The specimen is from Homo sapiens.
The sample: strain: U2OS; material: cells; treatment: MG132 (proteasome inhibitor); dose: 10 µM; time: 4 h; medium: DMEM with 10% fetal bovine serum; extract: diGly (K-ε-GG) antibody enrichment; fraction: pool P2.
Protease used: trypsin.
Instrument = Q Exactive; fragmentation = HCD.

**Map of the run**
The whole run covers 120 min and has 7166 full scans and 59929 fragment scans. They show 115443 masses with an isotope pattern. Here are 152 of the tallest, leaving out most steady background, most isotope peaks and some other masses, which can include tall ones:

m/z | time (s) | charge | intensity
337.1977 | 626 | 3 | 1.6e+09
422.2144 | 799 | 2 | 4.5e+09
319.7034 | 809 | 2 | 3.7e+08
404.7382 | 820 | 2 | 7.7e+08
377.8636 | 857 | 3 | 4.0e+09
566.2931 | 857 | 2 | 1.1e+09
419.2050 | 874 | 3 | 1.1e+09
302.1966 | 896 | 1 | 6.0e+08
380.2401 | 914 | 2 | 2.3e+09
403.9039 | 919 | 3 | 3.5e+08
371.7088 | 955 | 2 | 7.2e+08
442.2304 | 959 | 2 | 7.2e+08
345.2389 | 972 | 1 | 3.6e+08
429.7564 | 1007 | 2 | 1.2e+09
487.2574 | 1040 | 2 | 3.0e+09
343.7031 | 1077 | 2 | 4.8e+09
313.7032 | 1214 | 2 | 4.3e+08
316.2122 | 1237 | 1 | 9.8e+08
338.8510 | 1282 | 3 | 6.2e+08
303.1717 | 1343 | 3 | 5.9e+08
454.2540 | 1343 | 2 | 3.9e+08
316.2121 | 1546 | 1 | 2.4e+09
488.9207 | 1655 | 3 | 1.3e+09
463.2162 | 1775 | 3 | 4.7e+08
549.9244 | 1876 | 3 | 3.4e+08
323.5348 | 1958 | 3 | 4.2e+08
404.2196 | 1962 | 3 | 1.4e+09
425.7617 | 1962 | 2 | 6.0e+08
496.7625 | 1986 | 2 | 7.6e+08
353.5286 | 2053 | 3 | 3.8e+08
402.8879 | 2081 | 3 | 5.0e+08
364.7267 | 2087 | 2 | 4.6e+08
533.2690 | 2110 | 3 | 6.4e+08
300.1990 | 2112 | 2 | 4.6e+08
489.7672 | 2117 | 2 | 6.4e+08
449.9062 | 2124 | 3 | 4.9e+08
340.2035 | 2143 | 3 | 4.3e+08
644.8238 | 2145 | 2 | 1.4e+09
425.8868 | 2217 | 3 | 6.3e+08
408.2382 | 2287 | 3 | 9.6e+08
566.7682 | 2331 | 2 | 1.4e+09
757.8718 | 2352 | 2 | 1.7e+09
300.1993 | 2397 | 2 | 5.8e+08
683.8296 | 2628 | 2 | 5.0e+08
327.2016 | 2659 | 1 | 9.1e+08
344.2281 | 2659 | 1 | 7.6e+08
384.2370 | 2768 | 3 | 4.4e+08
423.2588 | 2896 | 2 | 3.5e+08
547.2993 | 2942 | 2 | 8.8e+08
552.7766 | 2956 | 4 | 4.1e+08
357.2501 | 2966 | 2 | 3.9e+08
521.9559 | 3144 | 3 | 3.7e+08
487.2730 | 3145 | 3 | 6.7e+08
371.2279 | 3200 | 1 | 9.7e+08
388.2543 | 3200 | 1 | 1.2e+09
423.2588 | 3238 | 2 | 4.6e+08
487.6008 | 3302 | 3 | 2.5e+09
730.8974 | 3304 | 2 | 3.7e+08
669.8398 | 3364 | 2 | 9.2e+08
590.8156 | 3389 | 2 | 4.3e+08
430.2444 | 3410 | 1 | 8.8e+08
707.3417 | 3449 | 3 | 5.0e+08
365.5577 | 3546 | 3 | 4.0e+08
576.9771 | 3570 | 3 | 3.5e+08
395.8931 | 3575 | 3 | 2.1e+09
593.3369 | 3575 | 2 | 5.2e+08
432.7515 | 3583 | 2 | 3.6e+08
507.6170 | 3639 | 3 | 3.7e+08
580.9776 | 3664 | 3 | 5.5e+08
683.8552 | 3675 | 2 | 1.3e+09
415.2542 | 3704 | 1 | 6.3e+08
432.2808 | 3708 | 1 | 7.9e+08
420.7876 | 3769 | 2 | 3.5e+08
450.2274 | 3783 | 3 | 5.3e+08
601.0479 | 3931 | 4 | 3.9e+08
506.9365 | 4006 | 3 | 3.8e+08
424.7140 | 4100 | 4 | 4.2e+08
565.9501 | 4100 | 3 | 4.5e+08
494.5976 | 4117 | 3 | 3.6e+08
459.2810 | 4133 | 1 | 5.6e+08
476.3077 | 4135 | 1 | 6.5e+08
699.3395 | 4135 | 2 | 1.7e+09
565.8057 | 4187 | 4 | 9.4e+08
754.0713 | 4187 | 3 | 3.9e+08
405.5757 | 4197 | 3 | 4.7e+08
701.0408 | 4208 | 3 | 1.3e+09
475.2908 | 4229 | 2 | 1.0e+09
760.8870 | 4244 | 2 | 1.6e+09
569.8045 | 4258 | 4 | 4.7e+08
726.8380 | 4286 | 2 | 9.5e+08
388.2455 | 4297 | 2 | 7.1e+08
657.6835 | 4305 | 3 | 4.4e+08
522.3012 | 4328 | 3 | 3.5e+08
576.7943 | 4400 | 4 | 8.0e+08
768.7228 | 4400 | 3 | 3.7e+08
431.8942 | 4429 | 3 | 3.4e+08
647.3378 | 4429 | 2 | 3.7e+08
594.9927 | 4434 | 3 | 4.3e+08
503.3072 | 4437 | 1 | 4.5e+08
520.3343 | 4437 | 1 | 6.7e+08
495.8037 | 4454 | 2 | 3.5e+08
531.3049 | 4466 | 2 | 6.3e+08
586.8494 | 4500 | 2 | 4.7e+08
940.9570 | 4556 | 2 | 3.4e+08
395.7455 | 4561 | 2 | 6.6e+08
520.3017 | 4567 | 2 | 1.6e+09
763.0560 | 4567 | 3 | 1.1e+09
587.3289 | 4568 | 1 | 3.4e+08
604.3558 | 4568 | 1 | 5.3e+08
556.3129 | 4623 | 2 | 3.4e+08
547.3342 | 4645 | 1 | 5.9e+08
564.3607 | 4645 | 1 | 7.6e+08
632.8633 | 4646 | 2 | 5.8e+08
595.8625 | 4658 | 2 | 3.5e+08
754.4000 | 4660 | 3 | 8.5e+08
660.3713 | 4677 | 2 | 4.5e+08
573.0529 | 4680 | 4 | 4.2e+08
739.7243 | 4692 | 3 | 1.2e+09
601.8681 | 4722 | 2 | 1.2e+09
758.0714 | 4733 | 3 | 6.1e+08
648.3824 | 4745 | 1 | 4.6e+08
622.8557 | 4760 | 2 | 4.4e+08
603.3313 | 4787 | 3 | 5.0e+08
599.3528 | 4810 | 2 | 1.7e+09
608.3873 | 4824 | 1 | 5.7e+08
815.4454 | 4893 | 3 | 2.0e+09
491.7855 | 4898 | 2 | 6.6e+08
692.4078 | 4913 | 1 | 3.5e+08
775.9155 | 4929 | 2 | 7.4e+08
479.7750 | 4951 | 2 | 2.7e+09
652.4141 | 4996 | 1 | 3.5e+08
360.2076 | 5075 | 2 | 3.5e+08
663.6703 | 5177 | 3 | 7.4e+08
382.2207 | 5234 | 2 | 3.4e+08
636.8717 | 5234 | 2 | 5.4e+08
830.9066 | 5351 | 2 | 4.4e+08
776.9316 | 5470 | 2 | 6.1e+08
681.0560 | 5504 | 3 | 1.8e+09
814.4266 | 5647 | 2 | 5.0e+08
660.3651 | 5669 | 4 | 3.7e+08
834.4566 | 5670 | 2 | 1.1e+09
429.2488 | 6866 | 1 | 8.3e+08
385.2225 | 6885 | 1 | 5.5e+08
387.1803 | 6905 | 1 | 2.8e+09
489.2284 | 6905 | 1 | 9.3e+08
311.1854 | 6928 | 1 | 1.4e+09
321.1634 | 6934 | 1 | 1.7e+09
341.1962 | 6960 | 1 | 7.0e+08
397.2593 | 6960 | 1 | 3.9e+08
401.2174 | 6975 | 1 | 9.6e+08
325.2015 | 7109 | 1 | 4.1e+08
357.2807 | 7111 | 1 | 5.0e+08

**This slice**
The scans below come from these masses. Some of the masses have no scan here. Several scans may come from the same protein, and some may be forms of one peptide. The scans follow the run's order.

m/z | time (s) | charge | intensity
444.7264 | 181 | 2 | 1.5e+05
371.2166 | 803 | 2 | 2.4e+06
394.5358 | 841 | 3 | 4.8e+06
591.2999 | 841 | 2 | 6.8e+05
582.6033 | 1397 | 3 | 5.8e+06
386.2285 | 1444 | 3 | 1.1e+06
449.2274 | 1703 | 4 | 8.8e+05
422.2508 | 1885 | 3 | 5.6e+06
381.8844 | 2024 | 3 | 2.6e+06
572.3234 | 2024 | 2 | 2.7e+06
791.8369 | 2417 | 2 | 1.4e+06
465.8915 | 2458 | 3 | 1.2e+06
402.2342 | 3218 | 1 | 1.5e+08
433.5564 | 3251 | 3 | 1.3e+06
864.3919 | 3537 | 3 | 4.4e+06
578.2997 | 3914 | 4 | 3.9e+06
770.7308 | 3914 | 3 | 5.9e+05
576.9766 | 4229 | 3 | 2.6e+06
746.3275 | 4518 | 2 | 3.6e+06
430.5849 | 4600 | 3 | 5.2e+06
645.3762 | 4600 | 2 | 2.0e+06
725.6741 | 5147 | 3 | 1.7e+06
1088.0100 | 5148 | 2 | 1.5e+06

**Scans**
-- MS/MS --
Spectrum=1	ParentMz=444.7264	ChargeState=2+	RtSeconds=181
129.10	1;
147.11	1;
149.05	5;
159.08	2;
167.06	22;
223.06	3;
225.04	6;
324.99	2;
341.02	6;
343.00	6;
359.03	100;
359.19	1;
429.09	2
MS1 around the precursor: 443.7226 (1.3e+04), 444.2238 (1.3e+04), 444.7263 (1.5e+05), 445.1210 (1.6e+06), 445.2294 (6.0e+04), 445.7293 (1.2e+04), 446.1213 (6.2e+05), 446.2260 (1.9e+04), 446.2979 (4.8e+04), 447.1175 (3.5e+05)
Interpretation: DAK(gg)TPDK, probability 90%
Source protein: Ras GTPase-activating-like protein IQGAP1 (IQGAP1, P46940)
Assigned peaks: 159.08 a2 | 359.19 y3 | 129.10 y1-H2O | 147.11 y1

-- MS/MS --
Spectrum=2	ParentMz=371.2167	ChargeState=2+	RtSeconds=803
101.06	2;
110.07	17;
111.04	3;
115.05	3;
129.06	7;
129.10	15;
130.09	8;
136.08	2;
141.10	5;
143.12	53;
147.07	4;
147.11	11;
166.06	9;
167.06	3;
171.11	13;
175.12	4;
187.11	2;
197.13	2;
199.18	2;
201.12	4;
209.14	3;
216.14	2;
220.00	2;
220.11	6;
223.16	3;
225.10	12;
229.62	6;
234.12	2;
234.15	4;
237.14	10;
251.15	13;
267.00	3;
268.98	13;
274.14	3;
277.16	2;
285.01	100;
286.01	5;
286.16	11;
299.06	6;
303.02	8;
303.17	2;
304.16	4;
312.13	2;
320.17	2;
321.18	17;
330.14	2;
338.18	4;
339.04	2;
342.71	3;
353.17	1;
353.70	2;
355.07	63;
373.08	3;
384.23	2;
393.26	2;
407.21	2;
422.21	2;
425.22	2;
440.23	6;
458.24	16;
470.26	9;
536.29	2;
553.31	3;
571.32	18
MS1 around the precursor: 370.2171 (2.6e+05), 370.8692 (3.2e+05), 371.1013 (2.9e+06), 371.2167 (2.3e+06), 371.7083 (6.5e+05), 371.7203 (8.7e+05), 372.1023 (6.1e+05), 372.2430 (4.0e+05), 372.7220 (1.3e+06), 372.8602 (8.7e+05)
Interpretation: GLLHSSK, probability 99%
Source protein: Cell division cycle protein 23 homolog (CDC23, Q9UJX2) (or a close relative)
Assigned peaks: 143.12 a2 | 571.32 y5 | 110.07 immonium H | 321.18 y3 | 458.24 y4 | 129.10 y1-H2O | 171.11 b2 | 147.11 y1 | 286.16 y5 2+ | 130.09 y1-NH3 | 440.23 y4-H2O | 229.62 y4 2+ | 234.15 y2 | 338.18 int(LHS) | 553.31 y5-H2O | 342.71 y6 2+ | 277.16 y5-H2O 2+ | 320.17 int(LHS-H2O) | 312.13 int(HSS) | 425.22 int(LHSS) | 216.14 y2-H2O | 303.17 y3-H2O

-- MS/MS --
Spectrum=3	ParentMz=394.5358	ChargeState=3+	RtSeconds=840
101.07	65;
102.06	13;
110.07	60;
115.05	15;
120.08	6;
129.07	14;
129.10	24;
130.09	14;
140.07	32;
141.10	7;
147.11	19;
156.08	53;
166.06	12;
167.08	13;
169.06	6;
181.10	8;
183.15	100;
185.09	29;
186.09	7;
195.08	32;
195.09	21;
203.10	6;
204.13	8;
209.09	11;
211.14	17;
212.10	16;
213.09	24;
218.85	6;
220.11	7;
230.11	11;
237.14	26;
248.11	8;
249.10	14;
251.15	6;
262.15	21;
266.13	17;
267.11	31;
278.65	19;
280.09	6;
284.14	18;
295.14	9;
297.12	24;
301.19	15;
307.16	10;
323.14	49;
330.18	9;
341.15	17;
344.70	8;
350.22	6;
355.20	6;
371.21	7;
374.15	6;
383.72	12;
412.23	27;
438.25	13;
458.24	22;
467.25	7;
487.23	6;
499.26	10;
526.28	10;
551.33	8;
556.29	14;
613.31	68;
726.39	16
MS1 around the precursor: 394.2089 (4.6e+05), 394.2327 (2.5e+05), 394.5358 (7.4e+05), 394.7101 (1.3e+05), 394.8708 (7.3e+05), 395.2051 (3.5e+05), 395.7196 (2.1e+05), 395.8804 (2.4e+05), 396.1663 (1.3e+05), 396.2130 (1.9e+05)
Interpretation: ETQPISK(gg)QH, probability 99%
Source protein: Xaa-Pro aminopeptidase 1 (XPNPEP1, Q9NQW7)
Assigned peaks: 613.31 y4 | 101.07 immonium Q | 110.07 immonium H | 156.08 y1 | 267.11 y2-NH3 | 412.23 y6 2+ | 213.09 b2-H2O | 458.24 int(SK(gg)Q) | 284.14 y2 | 341.15 b3-H2O | 266.13 y2-H2O | 726.39 y5 | 102.06 a1 | 307.16 y4 2+ | 526.28 y3 | 467.25 y7-H2O 2+ | 203.10 a2

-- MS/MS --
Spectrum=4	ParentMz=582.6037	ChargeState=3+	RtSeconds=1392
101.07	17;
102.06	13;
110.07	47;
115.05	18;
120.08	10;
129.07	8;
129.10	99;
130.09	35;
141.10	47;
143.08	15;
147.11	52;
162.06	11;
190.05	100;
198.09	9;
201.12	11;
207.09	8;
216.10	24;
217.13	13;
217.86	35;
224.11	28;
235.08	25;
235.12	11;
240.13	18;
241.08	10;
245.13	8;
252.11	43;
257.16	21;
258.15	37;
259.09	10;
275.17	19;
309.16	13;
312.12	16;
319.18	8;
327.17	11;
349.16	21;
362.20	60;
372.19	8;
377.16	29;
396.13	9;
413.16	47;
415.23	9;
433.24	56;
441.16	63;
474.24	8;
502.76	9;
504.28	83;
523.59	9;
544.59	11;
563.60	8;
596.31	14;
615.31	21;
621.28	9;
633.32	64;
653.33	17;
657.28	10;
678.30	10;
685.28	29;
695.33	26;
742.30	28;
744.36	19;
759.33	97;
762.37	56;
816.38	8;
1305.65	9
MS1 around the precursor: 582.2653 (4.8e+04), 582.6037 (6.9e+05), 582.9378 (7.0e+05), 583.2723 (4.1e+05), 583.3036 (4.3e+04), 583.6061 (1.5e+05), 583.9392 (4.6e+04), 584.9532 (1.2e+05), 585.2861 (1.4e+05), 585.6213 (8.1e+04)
Interpretation: (ac)-M(ox)NHPFGK(gg)EEAASQK, probability 99%
Source protein: Zinc finger FYVE domain-containing protein 26 (ZFYVE26, Q68DK2)
Assigned peaks: 190.05 b1 | 129.10 y1-H2O | 504.28 y5 | 633.32 y6 | 441.16 b3 | 362.20 y3 | 762.37 y7 | 433.24 y4 | 147.11 y1 | 413.16 a3 | 110.07 immonium H | 252.11 int(NH) | 258.15 y2-NH3 | 130.09 y1-NH3 | 377.16 b3-CH4SO | 685.28 b5 | 742.30 b6 | 224.11 int(NH-CO) | 216.10 int(SQ) | 257.16 y2-H2O | 349.16 int(NHP) | 615.31 y6-H2O | 275.17 y2 | 744.36 y7-H2O | 101.07 immonium Q | 653.33 y11 2+ | 143.08 int(AA) | 102.06 immonium E | 217.13 int(PF-CO) | 235.12 int(HP) | 162.06 a1 | 657.28 b10 2+ | 259.09 int(EE) | 241.08 int(EE-H2O) | 678.30 b6-CH4SO | 120.08 immonium F | 1305.65 y11 | 198.09 int(SQ-H2O) | 621.28 b5-CH4SO | 502.76 y8 2+ | 415.23 y4-H2O | 245.13 int(PF) | 372.19 int(K(gg)E)

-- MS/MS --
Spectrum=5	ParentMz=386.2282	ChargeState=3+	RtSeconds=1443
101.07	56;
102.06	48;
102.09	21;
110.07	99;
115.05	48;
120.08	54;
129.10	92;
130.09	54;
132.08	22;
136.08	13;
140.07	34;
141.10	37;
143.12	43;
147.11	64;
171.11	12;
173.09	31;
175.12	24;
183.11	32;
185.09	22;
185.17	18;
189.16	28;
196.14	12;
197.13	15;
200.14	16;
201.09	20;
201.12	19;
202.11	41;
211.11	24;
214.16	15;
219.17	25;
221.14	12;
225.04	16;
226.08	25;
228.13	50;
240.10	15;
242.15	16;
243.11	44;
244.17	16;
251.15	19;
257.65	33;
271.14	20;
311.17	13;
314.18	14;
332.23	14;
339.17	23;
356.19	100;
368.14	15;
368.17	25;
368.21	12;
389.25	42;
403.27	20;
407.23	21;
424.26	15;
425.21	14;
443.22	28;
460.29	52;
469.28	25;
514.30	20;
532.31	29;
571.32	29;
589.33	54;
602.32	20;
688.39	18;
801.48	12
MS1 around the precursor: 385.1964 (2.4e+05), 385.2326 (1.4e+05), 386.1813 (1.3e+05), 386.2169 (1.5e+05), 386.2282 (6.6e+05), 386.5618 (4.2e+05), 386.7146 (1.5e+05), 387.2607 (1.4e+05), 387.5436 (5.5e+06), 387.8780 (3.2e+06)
Interpretation: LNQLVEAK(gg)K, probability 99%
Source protein: Cell division cycle protein 23 homolog (CDC23, Q9UJX2)
Assigned peaks: 356.19 b3 | 129.10 y1-H2O | 147.11 y1 | 101.07 immonium Q | 130.09 y1-NH3 | 589.33 y4 | 460.29 y3 | 228.13 b2 | 102.06 immonium E | 389.25 y2 | 571.32 y4-H2O | 443.22 int(EAK(gg)) | 469.28 b4 | 211.11 b2-NH3 | 339.17 b3-NH3 | 688.39 y5 | 200.14 a2 | 425.21 int(EAK(gg)-H2O) | 801.48 y6

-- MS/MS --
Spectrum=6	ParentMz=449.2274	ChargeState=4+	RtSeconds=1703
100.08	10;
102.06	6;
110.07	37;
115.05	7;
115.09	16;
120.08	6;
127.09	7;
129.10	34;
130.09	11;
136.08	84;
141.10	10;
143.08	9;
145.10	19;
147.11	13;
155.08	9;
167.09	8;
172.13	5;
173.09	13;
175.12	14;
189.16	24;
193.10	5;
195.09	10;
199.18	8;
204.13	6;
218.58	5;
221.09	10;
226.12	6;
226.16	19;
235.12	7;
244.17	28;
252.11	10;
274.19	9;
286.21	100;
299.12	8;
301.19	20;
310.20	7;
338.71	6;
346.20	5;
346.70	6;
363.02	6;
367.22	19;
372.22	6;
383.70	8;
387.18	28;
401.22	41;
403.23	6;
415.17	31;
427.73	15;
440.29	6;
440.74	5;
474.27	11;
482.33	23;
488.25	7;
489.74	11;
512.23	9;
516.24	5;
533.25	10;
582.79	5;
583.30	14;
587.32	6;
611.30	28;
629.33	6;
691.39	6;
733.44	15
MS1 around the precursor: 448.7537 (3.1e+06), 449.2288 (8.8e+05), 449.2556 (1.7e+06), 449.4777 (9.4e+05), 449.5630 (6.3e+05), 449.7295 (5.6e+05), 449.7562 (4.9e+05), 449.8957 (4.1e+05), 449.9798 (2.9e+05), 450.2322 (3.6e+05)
Interpretation: ATASGK(gg)VSPDHLDPER, probability 99%
Source protein: Zinc finger FYVE domain-containing protein 26 (ZFYVE26, Q68DK2)
Assigned peaks: 401.22 y3 | 110.07 immonium H | 145.10 a2 | 175.12 y1 | 173.09 b2 | 489.74 y8 2+ | 533.25 y9 2+ | 155.08 b2-H2O | 383.70 y6 2+ | 102.06 immonium E | 629.33 y5 | 226.12 b3-H2O | 516.24 y4 | 582.79 y10 2+

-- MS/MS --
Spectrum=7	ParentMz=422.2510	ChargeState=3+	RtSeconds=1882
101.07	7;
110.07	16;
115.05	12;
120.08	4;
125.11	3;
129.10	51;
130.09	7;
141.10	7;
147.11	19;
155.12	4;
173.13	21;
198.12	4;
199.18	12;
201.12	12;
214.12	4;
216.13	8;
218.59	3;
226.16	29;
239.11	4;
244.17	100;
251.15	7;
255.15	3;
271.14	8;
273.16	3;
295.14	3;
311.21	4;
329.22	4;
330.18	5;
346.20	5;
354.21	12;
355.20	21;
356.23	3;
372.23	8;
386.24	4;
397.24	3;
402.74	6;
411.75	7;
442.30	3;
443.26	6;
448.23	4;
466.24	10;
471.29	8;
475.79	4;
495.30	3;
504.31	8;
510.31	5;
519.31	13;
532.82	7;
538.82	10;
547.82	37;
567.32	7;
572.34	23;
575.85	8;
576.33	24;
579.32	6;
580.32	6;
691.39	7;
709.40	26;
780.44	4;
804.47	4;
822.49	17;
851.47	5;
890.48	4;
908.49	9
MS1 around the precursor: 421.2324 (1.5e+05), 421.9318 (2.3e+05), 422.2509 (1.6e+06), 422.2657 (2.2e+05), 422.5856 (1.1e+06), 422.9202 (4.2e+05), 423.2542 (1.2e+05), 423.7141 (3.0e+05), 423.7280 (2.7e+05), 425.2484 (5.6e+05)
Interpretation: K(gg)ISLKYTAAR, probability 30%; else none of these, probability 70%
Source protein: Ras GTPase-activating-like protein IQGAP1 (IQGAP1, P46940), if the peptide is right
Assigned peaks: 709.40 y6 | 822.49 y7 | 691.39 y6-H2O | 411.75 y7 2+ | 443.26 b3 | 402.74 y7-H2O 2+ | 346.20 y6-H2O 2+ | 804.47 y7-H2O | 356.23 b2
Looks chimeric with: ILSKLHTVQPK, charge 3, m/z 421.93; its peaks: 147.11 y1 | 244.17 y2 | 372.23 y3 | 442.30 b4 | 471.29 y4 | 572.34 y5

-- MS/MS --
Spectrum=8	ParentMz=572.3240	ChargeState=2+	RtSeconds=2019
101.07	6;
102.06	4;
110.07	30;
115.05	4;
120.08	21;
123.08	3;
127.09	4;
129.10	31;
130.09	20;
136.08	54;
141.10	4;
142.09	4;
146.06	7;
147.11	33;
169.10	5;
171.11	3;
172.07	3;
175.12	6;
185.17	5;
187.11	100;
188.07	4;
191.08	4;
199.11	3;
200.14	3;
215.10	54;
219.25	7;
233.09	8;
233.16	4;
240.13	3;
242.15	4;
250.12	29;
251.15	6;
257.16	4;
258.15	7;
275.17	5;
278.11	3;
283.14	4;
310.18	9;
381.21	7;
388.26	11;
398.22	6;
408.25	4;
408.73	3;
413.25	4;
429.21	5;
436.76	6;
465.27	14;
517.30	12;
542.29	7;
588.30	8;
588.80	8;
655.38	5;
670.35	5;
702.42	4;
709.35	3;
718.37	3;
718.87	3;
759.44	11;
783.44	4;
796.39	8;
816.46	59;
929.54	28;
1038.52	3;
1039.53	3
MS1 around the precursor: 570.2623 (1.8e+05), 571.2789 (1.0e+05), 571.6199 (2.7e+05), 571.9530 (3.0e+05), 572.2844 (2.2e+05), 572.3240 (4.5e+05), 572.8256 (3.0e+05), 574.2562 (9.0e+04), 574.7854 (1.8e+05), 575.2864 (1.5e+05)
Interpretation: DVIGK(gg)ELQK, probability 99%
Source protein: Xaa-Pro aminopeptidase 1 (XPNPEP1, Q9NQW7)
Assigned peaks: 187.11 a2 | 816.46 y6 | 215.10 b2 | 147.11 y1 | 129.10 y1-H2O | 929.54 y7 | 130.09 y1-NH3 | 465.27 y7 2+ | 517.30 y4 | 388.26 y3 | 759.44 y5 | 310.18 b3-H2O | 542.29 int(IGK(gg)E) | 258.15 y2-NH3 | 101.07 immonium Q | 429.21 int(GK(gg)E) | 275.17 y2 | 413.25 int(IGK(gg)) | 102.06 immonium E | 257.16 y2-H2O | 242.15 int(LQ) | 171.11 int(IG) | 408.73 y6 2+

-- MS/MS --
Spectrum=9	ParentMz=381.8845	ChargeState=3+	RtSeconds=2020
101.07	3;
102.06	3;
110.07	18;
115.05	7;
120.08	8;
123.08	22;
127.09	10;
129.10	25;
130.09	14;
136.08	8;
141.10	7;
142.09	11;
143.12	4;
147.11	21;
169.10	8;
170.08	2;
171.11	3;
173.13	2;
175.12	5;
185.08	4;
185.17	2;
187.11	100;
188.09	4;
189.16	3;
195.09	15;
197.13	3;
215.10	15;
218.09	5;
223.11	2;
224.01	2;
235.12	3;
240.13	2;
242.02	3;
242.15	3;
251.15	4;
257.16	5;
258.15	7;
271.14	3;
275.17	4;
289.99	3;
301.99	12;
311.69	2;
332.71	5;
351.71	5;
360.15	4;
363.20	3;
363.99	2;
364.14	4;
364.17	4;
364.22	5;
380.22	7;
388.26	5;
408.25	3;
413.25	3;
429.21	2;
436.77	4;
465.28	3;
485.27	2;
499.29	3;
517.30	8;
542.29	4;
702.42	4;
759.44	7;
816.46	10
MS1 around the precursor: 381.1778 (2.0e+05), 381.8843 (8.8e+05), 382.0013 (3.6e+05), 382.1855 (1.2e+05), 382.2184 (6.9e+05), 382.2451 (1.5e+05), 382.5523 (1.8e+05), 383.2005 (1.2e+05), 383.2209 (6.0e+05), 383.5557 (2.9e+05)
The same neutral mass as scan 8, in a different charge state and at about the same time. The peaks in common include scan 8's b2, y1, y2, y3, y4, y5, y6 and y7 2+.
Interpretation: DVIGK(gg)ELQK, probability 99%
Source protein: Xaa-Pro aminopeptidase 1 (XPNPEP1, Q9NQW7)
Assigned peaks: 187.11 a2 | 129.10 y1-H2O | 147.11 y1 | 215.10 b2 | 130.09 y1-NH3 | 816.46 y6 | 517.30 y4 | 258.15 y2-NH3 | 759.44 y5 | 380.22 y5 2+ | 388.26 y3 | 257.16 y2-H2O | 275.17 y2 | 143.12 int(IG-CO) | 542.29 int(IGK(gg)E) | 171.11 int(IG) | 242.15 int(LQ) | 413.25 int(IGK(gg)) | 102.06 immonium E | 101.07 immonium Q | 499.29 y4-H2O | 465.28 y7 2+ | 485.27 int(K(gg)EL) | 429.21 int(GK(gg)E)

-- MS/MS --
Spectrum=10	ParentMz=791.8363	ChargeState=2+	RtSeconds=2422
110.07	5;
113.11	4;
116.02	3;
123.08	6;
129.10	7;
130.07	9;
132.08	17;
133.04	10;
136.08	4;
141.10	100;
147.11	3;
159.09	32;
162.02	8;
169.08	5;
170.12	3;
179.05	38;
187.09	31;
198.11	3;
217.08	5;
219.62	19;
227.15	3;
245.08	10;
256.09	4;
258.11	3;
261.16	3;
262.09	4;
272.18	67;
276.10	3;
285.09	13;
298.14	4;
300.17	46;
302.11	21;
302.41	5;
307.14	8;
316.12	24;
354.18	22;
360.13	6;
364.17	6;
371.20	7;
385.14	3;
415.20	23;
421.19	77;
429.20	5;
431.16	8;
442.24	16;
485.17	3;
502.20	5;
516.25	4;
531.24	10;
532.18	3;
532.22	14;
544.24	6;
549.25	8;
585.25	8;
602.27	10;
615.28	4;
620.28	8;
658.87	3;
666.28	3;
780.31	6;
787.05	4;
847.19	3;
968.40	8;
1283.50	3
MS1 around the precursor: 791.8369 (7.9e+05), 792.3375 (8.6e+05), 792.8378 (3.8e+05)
Interpretation: LWDEASTC(cam)AQK(gg)C(cam), probability 99%
Source protein: Cell division cycle protein 23 homolog (CDC23, Q9UJX2)
Assigned peaks: 421.19 y2 | 272.18 a2 | 300.17 b2 | 179.05 y1 | 159.09 immonium W | 316.12 int(DEA) | 415.20 b3 | 302.11 int(WD) | 442.24 int(AQK(gg)) | 532.22 y3-NH3 | 531.24 y3-H2O | 245.08 int(DE) | 602.27 y4-H2O | 133.04 immonium C(cam) | 431.16 int(WDE) | 968.40 y7 | 549.25 y3 | 620.28 y4 | 371.20 int(QK(gg)) | 544.24 b4 | 780.31 y5 | 360.13 int(C(cam)AQ) | 502.20 int(WDEA) | 217.08 int(DE-CO) | 615.28 b5 | 516.25 a4 | 262.09 int(TC(cam)) | 1283.50 y10

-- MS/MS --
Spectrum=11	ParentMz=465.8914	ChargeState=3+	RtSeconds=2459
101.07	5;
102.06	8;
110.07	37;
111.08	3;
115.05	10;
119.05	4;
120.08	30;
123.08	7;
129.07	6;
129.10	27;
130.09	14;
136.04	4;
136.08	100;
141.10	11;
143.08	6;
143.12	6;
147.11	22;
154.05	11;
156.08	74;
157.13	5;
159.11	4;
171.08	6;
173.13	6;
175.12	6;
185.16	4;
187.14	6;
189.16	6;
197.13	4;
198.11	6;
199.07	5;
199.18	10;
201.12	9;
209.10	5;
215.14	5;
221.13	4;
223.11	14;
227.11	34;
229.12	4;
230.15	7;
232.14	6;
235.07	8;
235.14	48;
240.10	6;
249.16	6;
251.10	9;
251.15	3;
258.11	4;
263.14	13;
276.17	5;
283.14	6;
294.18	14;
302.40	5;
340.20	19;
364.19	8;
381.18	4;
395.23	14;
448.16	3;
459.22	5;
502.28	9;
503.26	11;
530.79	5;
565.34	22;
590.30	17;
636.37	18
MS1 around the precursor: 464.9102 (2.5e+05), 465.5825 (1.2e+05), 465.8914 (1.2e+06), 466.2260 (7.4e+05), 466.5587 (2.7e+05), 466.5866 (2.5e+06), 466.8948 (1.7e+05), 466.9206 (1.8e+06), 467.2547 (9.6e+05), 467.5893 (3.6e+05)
Interpretation: SM(ox)K(gg)SELSYLAH, probability 99%
Source protein: Cell division cycle protein 23 homolog (CDC23, Q9UJX2)
Assigned peaks: 136.08 immonium Y | 156.08 y1 | 110.07 immonium H | 227.11 y2 | 340.20 y3 | 590.30 y5 | 503.26 y4 | 235.07 b2 | 364.19 int(LSY) | 102.06 immonium E | 171.08 b2-CH4SO | 209.10 y2-H2O | 459.22 int(K(gg)SE)

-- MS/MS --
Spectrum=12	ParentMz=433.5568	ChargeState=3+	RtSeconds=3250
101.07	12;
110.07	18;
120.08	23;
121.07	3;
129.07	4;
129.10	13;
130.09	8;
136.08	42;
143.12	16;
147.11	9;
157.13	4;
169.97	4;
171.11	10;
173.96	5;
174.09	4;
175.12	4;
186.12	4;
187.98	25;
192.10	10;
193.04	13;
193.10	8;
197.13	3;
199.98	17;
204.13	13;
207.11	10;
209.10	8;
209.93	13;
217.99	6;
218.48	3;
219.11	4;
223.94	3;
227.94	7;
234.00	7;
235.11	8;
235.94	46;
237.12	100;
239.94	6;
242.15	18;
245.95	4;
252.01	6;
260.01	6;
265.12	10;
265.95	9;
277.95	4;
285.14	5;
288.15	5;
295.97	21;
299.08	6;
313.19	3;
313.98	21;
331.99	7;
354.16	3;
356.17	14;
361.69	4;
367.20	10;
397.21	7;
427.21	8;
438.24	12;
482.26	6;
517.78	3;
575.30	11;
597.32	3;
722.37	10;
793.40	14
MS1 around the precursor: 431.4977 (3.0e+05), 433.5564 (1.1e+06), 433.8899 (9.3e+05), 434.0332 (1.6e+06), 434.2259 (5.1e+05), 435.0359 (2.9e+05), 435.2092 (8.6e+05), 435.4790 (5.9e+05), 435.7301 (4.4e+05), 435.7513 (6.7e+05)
Interpretation: TYAGLAFHAYGK, probability 99%
Source protein: Solute carrier family 38 member 10 (SLC38A10, Q9HBR0)
Assigned peaks: 237.12 a2 | 136.08 immonium Y | 120.08 immonium F | 110.07 immonium H | 242.15 int(AGL) | 143.12 int(GL-CO) | 793.40 y7 | 356.17 int(AFH) | 129.10 y1-H2O | 204.13 y2 | 101.07 int(AG-CO) | 438.24 y4 | 575.30 y5 | 265.12 b2 | 367.20 y3 | 722.37 y6 | 207.11 int(YA-CO) | 171.11 int(GL) | 147.11 y1 | 130.09 y1-NH3 | 427.21 int(AFHA) | 235.11 int(YA) | 209.10 int(HA) | 397.21 y7 2+ | 482.26 y9 2+ | 288.15 y5 2+ | 285.14 int(FH) | 361.69 y6 2+ | 129.07 int(AG) | 186.12 y2-H2O | 219.11 int(AF) | 313.19 int(AGLA) | 517.78 y10 2+

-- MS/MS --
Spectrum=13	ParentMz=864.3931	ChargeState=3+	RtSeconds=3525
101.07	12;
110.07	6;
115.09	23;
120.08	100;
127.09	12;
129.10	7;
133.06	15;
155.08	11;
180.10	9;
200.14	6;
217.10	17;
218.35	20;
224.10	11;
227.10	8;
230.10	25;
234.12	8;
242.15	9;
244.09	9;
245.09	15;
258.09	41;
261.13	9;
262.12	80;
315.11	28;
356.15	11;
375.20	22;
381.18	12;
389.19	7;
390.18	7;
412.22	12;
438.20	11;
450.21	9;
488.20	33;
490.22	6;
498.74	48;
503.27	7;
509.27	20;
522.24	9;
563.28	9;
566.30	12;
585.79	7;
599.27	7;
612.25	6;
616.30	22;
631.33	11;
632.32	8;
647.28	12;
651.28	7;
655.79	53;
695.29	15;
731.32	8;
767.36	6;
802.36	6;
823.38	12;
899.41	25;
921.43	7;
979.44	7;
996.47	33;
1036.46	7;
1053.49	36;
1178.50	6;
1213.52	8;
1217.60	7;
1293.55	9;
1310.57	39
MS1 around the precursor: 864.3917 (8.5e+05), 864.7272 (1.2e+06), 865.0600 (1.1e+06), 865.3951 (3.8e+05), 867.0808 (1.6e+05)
Interpretation: FNLM(ox)EK(gg)M(ox)LQPC(cam)GPPADKPEEN, probability 99%
Source protein: Splicing factor 3B subunit 5 (SF3B5, Q9BWJ5)
Assigned peaks: 120.08 immonium F | 262.12 b2 | 655.79 y12 2+ | 498.74 y9 2+ | 258.09 int(PC(cam)) | 1310.57 y12 | 1053.49 y10 | 488.20 y4 | 996.47 y9 | 315.11 int(PC(cam)G) | 230.10 int(PC(cam)-CO) | 899.41 y8 | 375.20 b3 | 616.30 y5 | 509.27 int(PPADK) | 133.06 y1 | 245.09 b2-NH3 | 381.18 int(PPAD) | 647.28 y12-NH3 2+ | 412.22 int(PADK) | 127.09 int(GP-CO) | 101.07 immonium Q | 631.33 int(K(gg)M(ox)LQ) | 356.15 int(PEE) | 155.08 int(GP) | 261.13 int(LM(ox)) | 522.24 b4 | 244.09 y2-H2O | 1293.55 y12-NH3 | 242.15 int(LQ) | 450.21 y8 2+ | 234.12 a2 | 1213.52 y11 | 731.32 y6 | 227.10 int(PE) | 599.27 y5-NH3 | 503.27 int(K(gg)M(ox)L) | 390.18 int(K(gg)M(ox)) | 1036.46 y10-NH3 | 389.19 int(M(ox)LQ) | 979.44 y9-NH3 | 651.28 b5 | 1217.60 b9-CH4SO | 490.22 y9-NH3 2+ | 802.36 y7 | 767.36 y14-H2O 2+

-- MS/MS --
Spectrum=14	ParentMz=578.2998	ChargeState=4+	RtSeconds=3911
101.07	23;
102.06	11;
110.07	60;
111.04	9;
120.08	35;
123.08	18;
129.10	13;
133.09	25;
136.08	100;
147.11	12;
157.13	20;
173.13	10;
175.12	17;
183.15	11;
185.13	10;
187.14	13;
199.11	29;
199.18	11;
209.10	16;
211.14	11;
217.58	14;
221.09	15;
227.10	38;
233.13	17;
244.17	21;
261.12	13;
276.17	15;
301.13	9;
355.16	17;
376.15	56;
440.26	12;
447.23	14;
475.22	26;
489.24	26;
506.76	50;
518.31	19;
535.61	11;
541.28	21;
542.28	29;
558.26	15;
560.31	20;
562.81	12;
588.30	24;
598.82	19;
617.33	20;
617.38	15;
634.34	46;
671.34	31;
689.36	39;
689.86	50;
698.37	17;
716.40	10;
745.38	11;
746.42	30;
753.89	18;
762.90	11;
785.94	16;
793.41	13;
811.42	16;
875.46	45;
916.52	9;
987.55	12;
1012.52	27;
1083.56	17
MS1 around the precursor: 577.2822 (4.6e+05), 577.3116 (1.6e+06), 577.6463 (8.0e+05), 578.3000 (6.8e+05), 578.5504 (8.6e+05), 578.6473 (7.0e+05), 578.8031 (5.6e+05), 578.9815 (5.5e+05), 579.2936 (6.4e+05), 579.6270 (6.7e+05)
Interpretation: LPYDVTPEQALAHEEVK(gg)TR, probability 99%
Source protein: Ras GTPase-activating-like protein IQGAP1 (IQGAP1, P46940)
Assigned peaks: 136.08 immonium Y | 110.07 immonium H | 376.15 int(PYD) | 506.76 y7 2+ | 689.86 y11-NH3 2+ | 634.34 y10 2+ | 875.46 y6 | 689.36 b6 | 227.10 int(PE) | 671.34 b6-H2O | 746.42 y5 | 199.11 int(TP) | 542.28 y8 2+ | 1012.52 y7 | 489.24 b4 | 475.22 int(PYDV) | 588.30 b5 | 101.07 immonium Q | 541.28 y13 3+ | 157.13 int(AL-CO) | 518.31 y3 | 598.82 y9 2+ | 753.89 y12-H2O 2+ | 175.12 y1 | 698.37 y11 2+ | 1083.56 y8 | 355.16 int(PEQ) | 233.13 int(PY-CO) | 811.42 y13 2+ | 209.10 int(AH) | 276.17 y2 | 617.38 y4 | 261.12 int(PY) | 762.90 y12 2+ | 102.06 immonium E | 211.14 b2 | 183.15 a2 | 185.13 int(AL)
Looks chimeric with: YGLIYHASLVGQTSPK, charge 3, m/z 578.65; its peaks: 147.11 y1 | 221.09 b2 | 244.17 y2 | 560.31 y5 | 617.33 y6 | 716.40 y7 | 987.55 y10

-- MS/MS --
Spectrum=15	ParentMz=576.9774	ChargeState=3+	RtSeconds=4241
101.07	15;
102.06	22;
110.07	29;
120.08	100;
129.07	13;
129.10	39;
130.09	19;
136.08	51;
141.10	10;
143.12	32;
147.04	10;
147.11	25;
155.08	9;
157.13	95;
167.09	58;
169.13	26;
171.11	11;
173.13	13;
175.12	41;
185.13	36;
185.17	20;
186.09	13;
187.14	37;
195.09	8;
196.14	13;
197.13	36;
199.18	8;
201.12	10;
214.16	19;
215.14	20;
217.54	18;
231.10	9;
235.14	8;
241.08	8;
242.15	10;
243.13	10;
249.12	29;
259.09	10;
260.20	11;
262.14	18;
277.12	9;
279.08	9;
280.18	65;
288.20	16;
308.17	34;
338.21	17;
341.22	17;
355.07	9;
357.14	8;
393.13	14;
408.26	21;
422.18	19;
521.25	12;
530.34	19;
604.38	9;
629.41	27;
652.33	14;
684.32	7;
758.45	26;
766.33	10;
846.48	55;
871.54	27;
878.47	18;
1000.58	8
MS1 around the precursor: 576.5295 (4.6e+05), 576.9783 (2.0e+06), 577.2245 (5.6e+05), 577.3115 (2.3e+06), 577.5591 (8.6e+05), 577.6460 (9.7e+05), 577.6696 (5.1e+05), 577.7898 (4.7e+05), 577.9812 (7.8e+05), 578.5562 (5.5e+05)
Interpretation: QILAPVVK(gg)EIM(ox)DDK, probability 70%; else none of these, probability 30%
Source protein: Ras GTPase-activating-like protein IQGAP1 (IQGAP1, P46940), if the peptide is right
Assigned peaks: 129.10 y1-H2O | 147.11 y1 | 102.06 immonium E | 408.26 b4-H2O | 214.16 a2 | 130.09 y1-NH3 | 262.14 y2 | 338.21 b3-NH3 | 101.07 a1 | 652.33 y10 2+ | 766.33 y6 | 242.15 b2 | 604.38 b6-H2O

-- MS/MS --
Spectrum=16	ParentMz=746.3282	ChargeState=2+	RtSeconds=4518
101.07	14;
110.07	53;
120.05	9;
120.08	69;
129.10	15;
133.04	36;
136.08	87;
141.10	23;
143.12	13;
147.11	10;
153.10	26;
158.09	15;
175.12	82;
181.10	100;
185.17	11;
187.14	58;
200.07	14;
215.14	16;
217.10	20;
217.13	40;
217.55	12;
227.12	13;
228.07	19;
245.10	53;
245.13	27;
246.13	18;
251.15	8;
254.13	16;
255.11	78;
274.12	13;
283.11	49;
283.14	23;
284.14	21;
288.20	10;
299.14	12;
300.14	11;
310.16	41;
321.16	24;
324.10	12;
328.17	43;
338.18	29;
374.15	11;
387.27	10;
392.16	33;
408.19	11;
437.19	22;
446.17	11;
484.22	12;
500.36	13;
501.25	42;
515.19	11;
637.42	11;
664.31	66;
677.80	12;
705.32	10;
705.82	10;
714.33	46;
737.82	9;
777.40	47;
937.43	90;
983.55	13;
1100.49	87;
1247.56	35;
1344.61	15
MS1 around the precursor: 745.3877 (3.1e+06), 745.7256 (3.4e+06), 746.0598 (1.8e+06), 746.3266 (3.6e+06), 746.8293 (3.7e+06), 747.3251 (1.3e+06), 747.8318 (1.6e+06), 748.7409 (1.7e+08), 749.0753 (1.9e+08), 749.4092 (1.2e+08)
Interpretation: M(ox)PFYC(cam)LYYYR, probability 99%
Source protein: Cell division cycle protein 23 homolog (CDC23, Q9UJX2)
Assigned peaks: 181.10 b2-CH4SO | 937.43 y6 | 136.08 immonium Y | 1100.49 y7 | 175.12 y1 | 120.08 immonium F | 664.31 y4 | 245.10 b2 | 777.40 y5 | 714.33 prec-CH4SO 2+ | 328.17 b3-CH4SO | 501.25 y3 | 217.13 int(PF-CO) | 133.04 immonium C(cam) | 1247.56 y8 | 392.16 b3 | 338.18 y2 | 245.13 int(PF) | 321.16 y2-NH3 | 437.19 int(YC(cam)L) | 217.10 a2 | 246.13 int(C(cam)L-CO) | 158.09 y1-NH3 | 1344.61 y9 | 274.12 int(C(cam)L) | 484.22 y3-NH3 | 324.10 int(YC(cam)) | 374.15 b3-H2O | 408.19 int(PFY) | 120.05 a1

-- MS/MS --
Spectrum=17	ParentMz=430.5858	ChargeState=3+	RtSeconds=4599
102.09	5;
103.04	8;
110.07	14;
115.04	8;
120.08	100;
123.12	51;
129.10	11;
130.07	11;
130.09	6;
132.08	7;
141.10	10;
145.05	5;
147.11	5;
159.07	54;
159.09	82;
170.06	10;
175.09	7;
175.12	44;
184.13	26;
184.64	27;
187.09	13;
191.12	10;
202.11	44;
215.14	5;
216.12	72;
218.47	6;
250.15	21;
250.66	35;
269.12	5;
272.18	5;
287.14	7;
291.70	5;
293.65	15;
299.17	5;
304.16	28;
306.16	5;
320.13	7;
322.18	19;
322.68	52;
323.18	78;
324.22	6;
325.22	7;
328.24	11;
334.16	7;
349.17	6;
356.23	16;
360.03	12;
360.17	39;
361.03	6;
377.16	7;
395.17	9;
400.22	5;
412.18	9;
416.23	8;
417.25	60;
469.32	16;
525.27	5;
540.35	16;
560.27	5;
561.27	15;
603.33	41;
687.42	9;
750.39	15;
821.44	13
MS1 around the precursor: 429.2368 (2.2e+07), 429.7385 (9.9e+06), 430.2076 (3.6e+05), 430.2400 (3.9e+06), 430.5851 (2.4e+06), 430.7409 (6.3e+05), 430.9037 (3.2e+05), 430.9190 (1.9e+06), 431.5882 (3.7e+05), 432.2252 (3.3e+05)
Interpretation: K(gg)LIAFWLER, probability 99%
Source protein: Motile sperm domain-containing protein 2 (MOSPD2, Q8NHP6)
Assigned peaks: 120.08 immonium F | 159.09 immonium W | 417.25 y3 | 175.12 y1 | 603.33 y4 | 304.16 y2 | 540.35 b4 | 469.32 b3 | 356.23 b2 | 293.65 y4-NH3 2+ | 750.39 y5 | 821.44 y6 | 328.24 a2 | 687.42 b5 | 287.14 y2-NH3 | 400.22 y3-NH3

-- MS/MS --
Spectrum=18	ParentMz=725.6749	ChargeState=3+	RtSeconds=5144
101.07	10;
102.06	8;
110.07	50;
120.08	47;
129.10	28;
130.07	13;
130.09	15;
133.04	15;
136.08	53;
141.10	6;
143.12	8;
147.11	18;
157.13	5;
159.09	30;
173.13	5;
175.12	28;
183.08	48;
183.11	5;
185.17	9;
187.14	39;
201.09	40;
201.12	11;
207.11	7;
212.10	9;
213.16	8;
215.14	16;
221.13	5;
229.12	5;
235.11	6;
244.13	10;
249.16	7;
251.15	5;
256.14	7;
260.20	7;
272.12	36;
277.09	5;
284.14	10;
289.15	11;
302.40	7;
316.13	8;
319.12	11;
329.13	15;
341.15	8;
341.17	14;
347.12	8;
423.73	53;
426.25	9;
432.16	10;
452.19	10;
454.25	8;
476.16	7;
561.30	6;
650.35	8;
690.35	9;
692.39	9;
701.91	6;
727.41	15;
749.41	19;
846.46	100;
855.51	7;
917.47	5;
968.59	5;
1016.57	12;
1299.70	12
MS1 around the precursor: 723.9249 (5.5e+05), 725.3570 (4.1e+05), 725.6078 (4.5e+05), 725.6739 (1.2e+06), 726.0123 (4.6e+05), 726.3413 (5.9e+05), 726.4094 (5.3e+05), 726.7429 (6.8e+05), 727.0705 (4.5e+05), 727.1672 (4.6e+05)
Interpretation: (ac)-SAAC(cam)WEEPWGLPGGFAK(gg)R, probability 99%
Source protein: dTDP-D-glucose 4,6-dehydratase (TGDS, O95455)
Assigned peaks: 846.46 y7 | 423.73 y7 2+ | 183.08 b2-H2O | 120.08 immonium F | 201.09 b2 | 272.12 b3 | 159.09 immonium W | 175.12 y1 | 749.41 y6 | 133.04 immonium C(cam) | 1016.57 y9 | 1299.70 y11 | 319.12 int(C(cam)W-CO) | 244.13 a3 | 284.14 int(PW) | 432.16 b4 | 212.10 int(PGG) | 692.39 y5 | 650.35 y11 2+ | 102.06 a1 | 454.25 int(PWGL) | 316.13 int(WE) | 347.12 int(C(cam)W) | 476.16 int(C(cam)WE) | 256.14 int(PW-CO)

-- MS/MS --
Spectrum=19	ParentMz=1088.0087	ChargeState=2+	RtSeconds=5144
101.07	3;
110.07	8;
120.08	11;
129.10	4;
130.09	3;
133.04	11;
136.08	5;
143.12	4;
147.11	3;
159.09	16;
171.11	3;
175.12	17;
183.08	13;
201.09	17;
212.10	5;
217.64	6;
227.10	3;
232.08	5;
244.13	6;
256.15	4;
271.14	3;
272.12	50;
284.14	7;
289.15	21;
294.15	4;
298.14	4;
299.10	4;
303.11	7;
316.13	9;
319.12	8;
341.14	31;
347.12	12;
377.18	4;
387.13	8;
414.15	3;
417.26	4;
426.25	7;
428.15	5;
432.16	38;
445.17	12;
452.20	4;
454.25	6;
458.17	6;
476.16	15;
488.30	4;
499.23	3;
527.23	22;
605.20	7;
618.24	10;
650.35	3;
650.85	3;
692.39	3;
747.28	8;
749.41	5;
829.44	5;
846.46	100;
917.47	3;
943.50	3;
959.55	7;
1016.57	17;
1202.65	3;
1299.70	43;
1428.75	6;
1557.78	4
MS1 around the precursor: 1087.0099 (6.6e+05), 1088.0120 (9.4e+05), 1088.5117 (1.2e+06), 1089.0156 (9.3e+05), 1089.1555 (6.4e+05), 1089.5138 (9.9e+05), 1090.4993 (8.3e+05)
Same neutral mass as scan 18, in a different charge state and at about the same time. Recurring here: scan 18's b4, y1, y5, y6, y7, y9, y11 and y11 2+.
Interpretation: (ac)-SAAC(cam)WEEPWGLPGGFAK(gg)R, probability 99%
Source protein: dTDP-D-glucose 4,6-dehydratase (TGDS, O95455)
Assigned peaks: 846.46 y7 | 272.12 b3 | 1299.70 y11 | 432.16 b4 | 175.12 y1 | 201.09 b2 | 1016.57 y9 | 159.09 immonium W | 476.16 int(C(cam)WE) | 183.08 b2-H2O | 445.17 int(WEE) | 347.12 int(C(cam)W) | 133.04 immonium C(cam) | 120.08 immonium F | 618.24 b5 | 316.13 int(WE) | 319.12 int(C(cam)W-CO) | 747.28 b6 | 959.55 y8 | 605.20 int(C(cam)WEE) | 303.11 int(AAC(cam)) | 284.14 int(PW) | 1428.75 y12 | 454.25 int(PWGL) | 244.13 a3 | 829.44 y7-NH3 | 232.08 int(AC(cam)) | 749.41 y6 | 212.10 int(PGG) | 488.30 y3 | 143.12 int(GL-CO) | 417.26 y2 | 1557.78 y13 | 256.15 int(PW-CO) | 692.39 y5 | 650.85 y11 2+ M+1 | 650.35 y11 2+ | 1202.65 y10 | 227.10 int(EP) | 414.15 b4-H2O | 171.11 int(GL)

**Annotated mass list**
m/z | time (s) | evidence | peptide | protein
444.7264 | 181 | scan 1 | DAK(gg)TPDK | IQGAP1
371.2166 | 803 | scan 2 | GLLHSSK | CDC23 (or a close relative)
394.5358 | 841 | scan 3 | ETQPISK(gg)QH | XPNPEP1
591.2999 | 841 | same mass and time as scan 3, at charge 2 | ETQPISK(gg)QH | XPNPEP1
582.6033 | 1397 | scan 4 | (ac)-M(ox)NHPFGK(gg)EEAASQK | ZFYVE26
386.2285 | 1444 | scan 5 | LNQLVEAK(gg)K | CDC23
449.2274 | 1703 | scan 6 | ATASGK(gg)VSPDHLDPER | ZFYVE26
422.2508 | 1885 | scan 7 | K(gg)ISLKYTAAR (only a guess) | IQGAP1, if the peptide is right
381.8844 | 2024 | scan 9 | DVIGK(gg)ELQK | XPNPEP1
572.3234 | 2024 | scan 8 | DVIGK(gg)ELQK | XPNPEP1
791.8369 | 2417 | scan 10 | LWDEASTC(cam)AQK(gg)C(cam) | CDC23
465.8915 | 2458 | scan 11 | SM(ox)K(gg)SELSYLAH | CDC23
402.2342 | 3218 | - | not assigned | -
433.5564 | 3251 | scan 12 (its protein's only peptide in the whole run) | TYAGLAFHAYGK | SLC38A10 (rests on one peptide)
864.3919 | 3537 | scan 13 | FNLM(ox)EK(gg)M(ox)LQPC(cam)GPPADKPEEN | SF3B5
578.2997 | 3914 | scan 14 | LPYDVTPEQALAHEEVK(gg)TR | IQGAP1
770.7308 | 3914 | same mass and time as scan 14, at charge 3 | LPYDVTPEQALAHEEVK(gg)TR | IQGAP1
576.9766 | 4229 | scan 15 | QILAPVVK(gg)EIM(ox)DDK (uncertain) | IQGAP1, if the peptide is right
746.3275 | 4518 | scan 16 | M(ox)PFYC(cam)LYYYR | CDC23
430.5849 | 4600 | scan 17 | K(gg)LIAFWLER | MOSPD2
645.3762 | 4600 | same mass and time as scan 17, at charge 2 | K(gg)LIAFWLER | MOSPD2
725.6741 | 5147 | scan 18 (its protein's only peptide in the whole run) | (ac)-SAAC(cam)WEEPWGLPGGFAK(gg)R | TGDS (rests on one peptide)
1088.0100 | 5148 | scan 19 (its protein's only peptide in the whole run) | (ac)-SAAC(cam)WEEPWGLPGGFAK(gg)R | TGDS (rests on one peptide)

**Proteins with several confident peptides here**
- Scans 1 and 14: 2 peptides of Ras GTPase-activating-like protein IQGAP1 (IQGAP1, P46940). These scans cover residues 1112-1130 and 1431-1437 of its 1657 residues. Scans 7 and 15 may belong here too.
- Scans 2, 5, 10, 11 and 16: 5 peptides of Cell division cycle protein 23 homolog (CDC23, Q9UJX2). These scans cover residues 47-53, 311-321, 414-423, 446-454 and 525-536 of its 597 residues. 1 of the peptides could also come from a close relative.
- Scans 3, 8 and 9: 2 peptides of Xaa-Pro aminopeptidase 1 (XPNPEP1, Q9NQW7). These scans cover residues 594-602 and 615-623 of its 623 residues.
- Scans 4 and 6: 2 peptides of Zinc finger FYVE domain-containing protein 26 (ZFYVE26, Q68DK2). These scans cover residues 1-14 and 290-305 of its 2539 residues.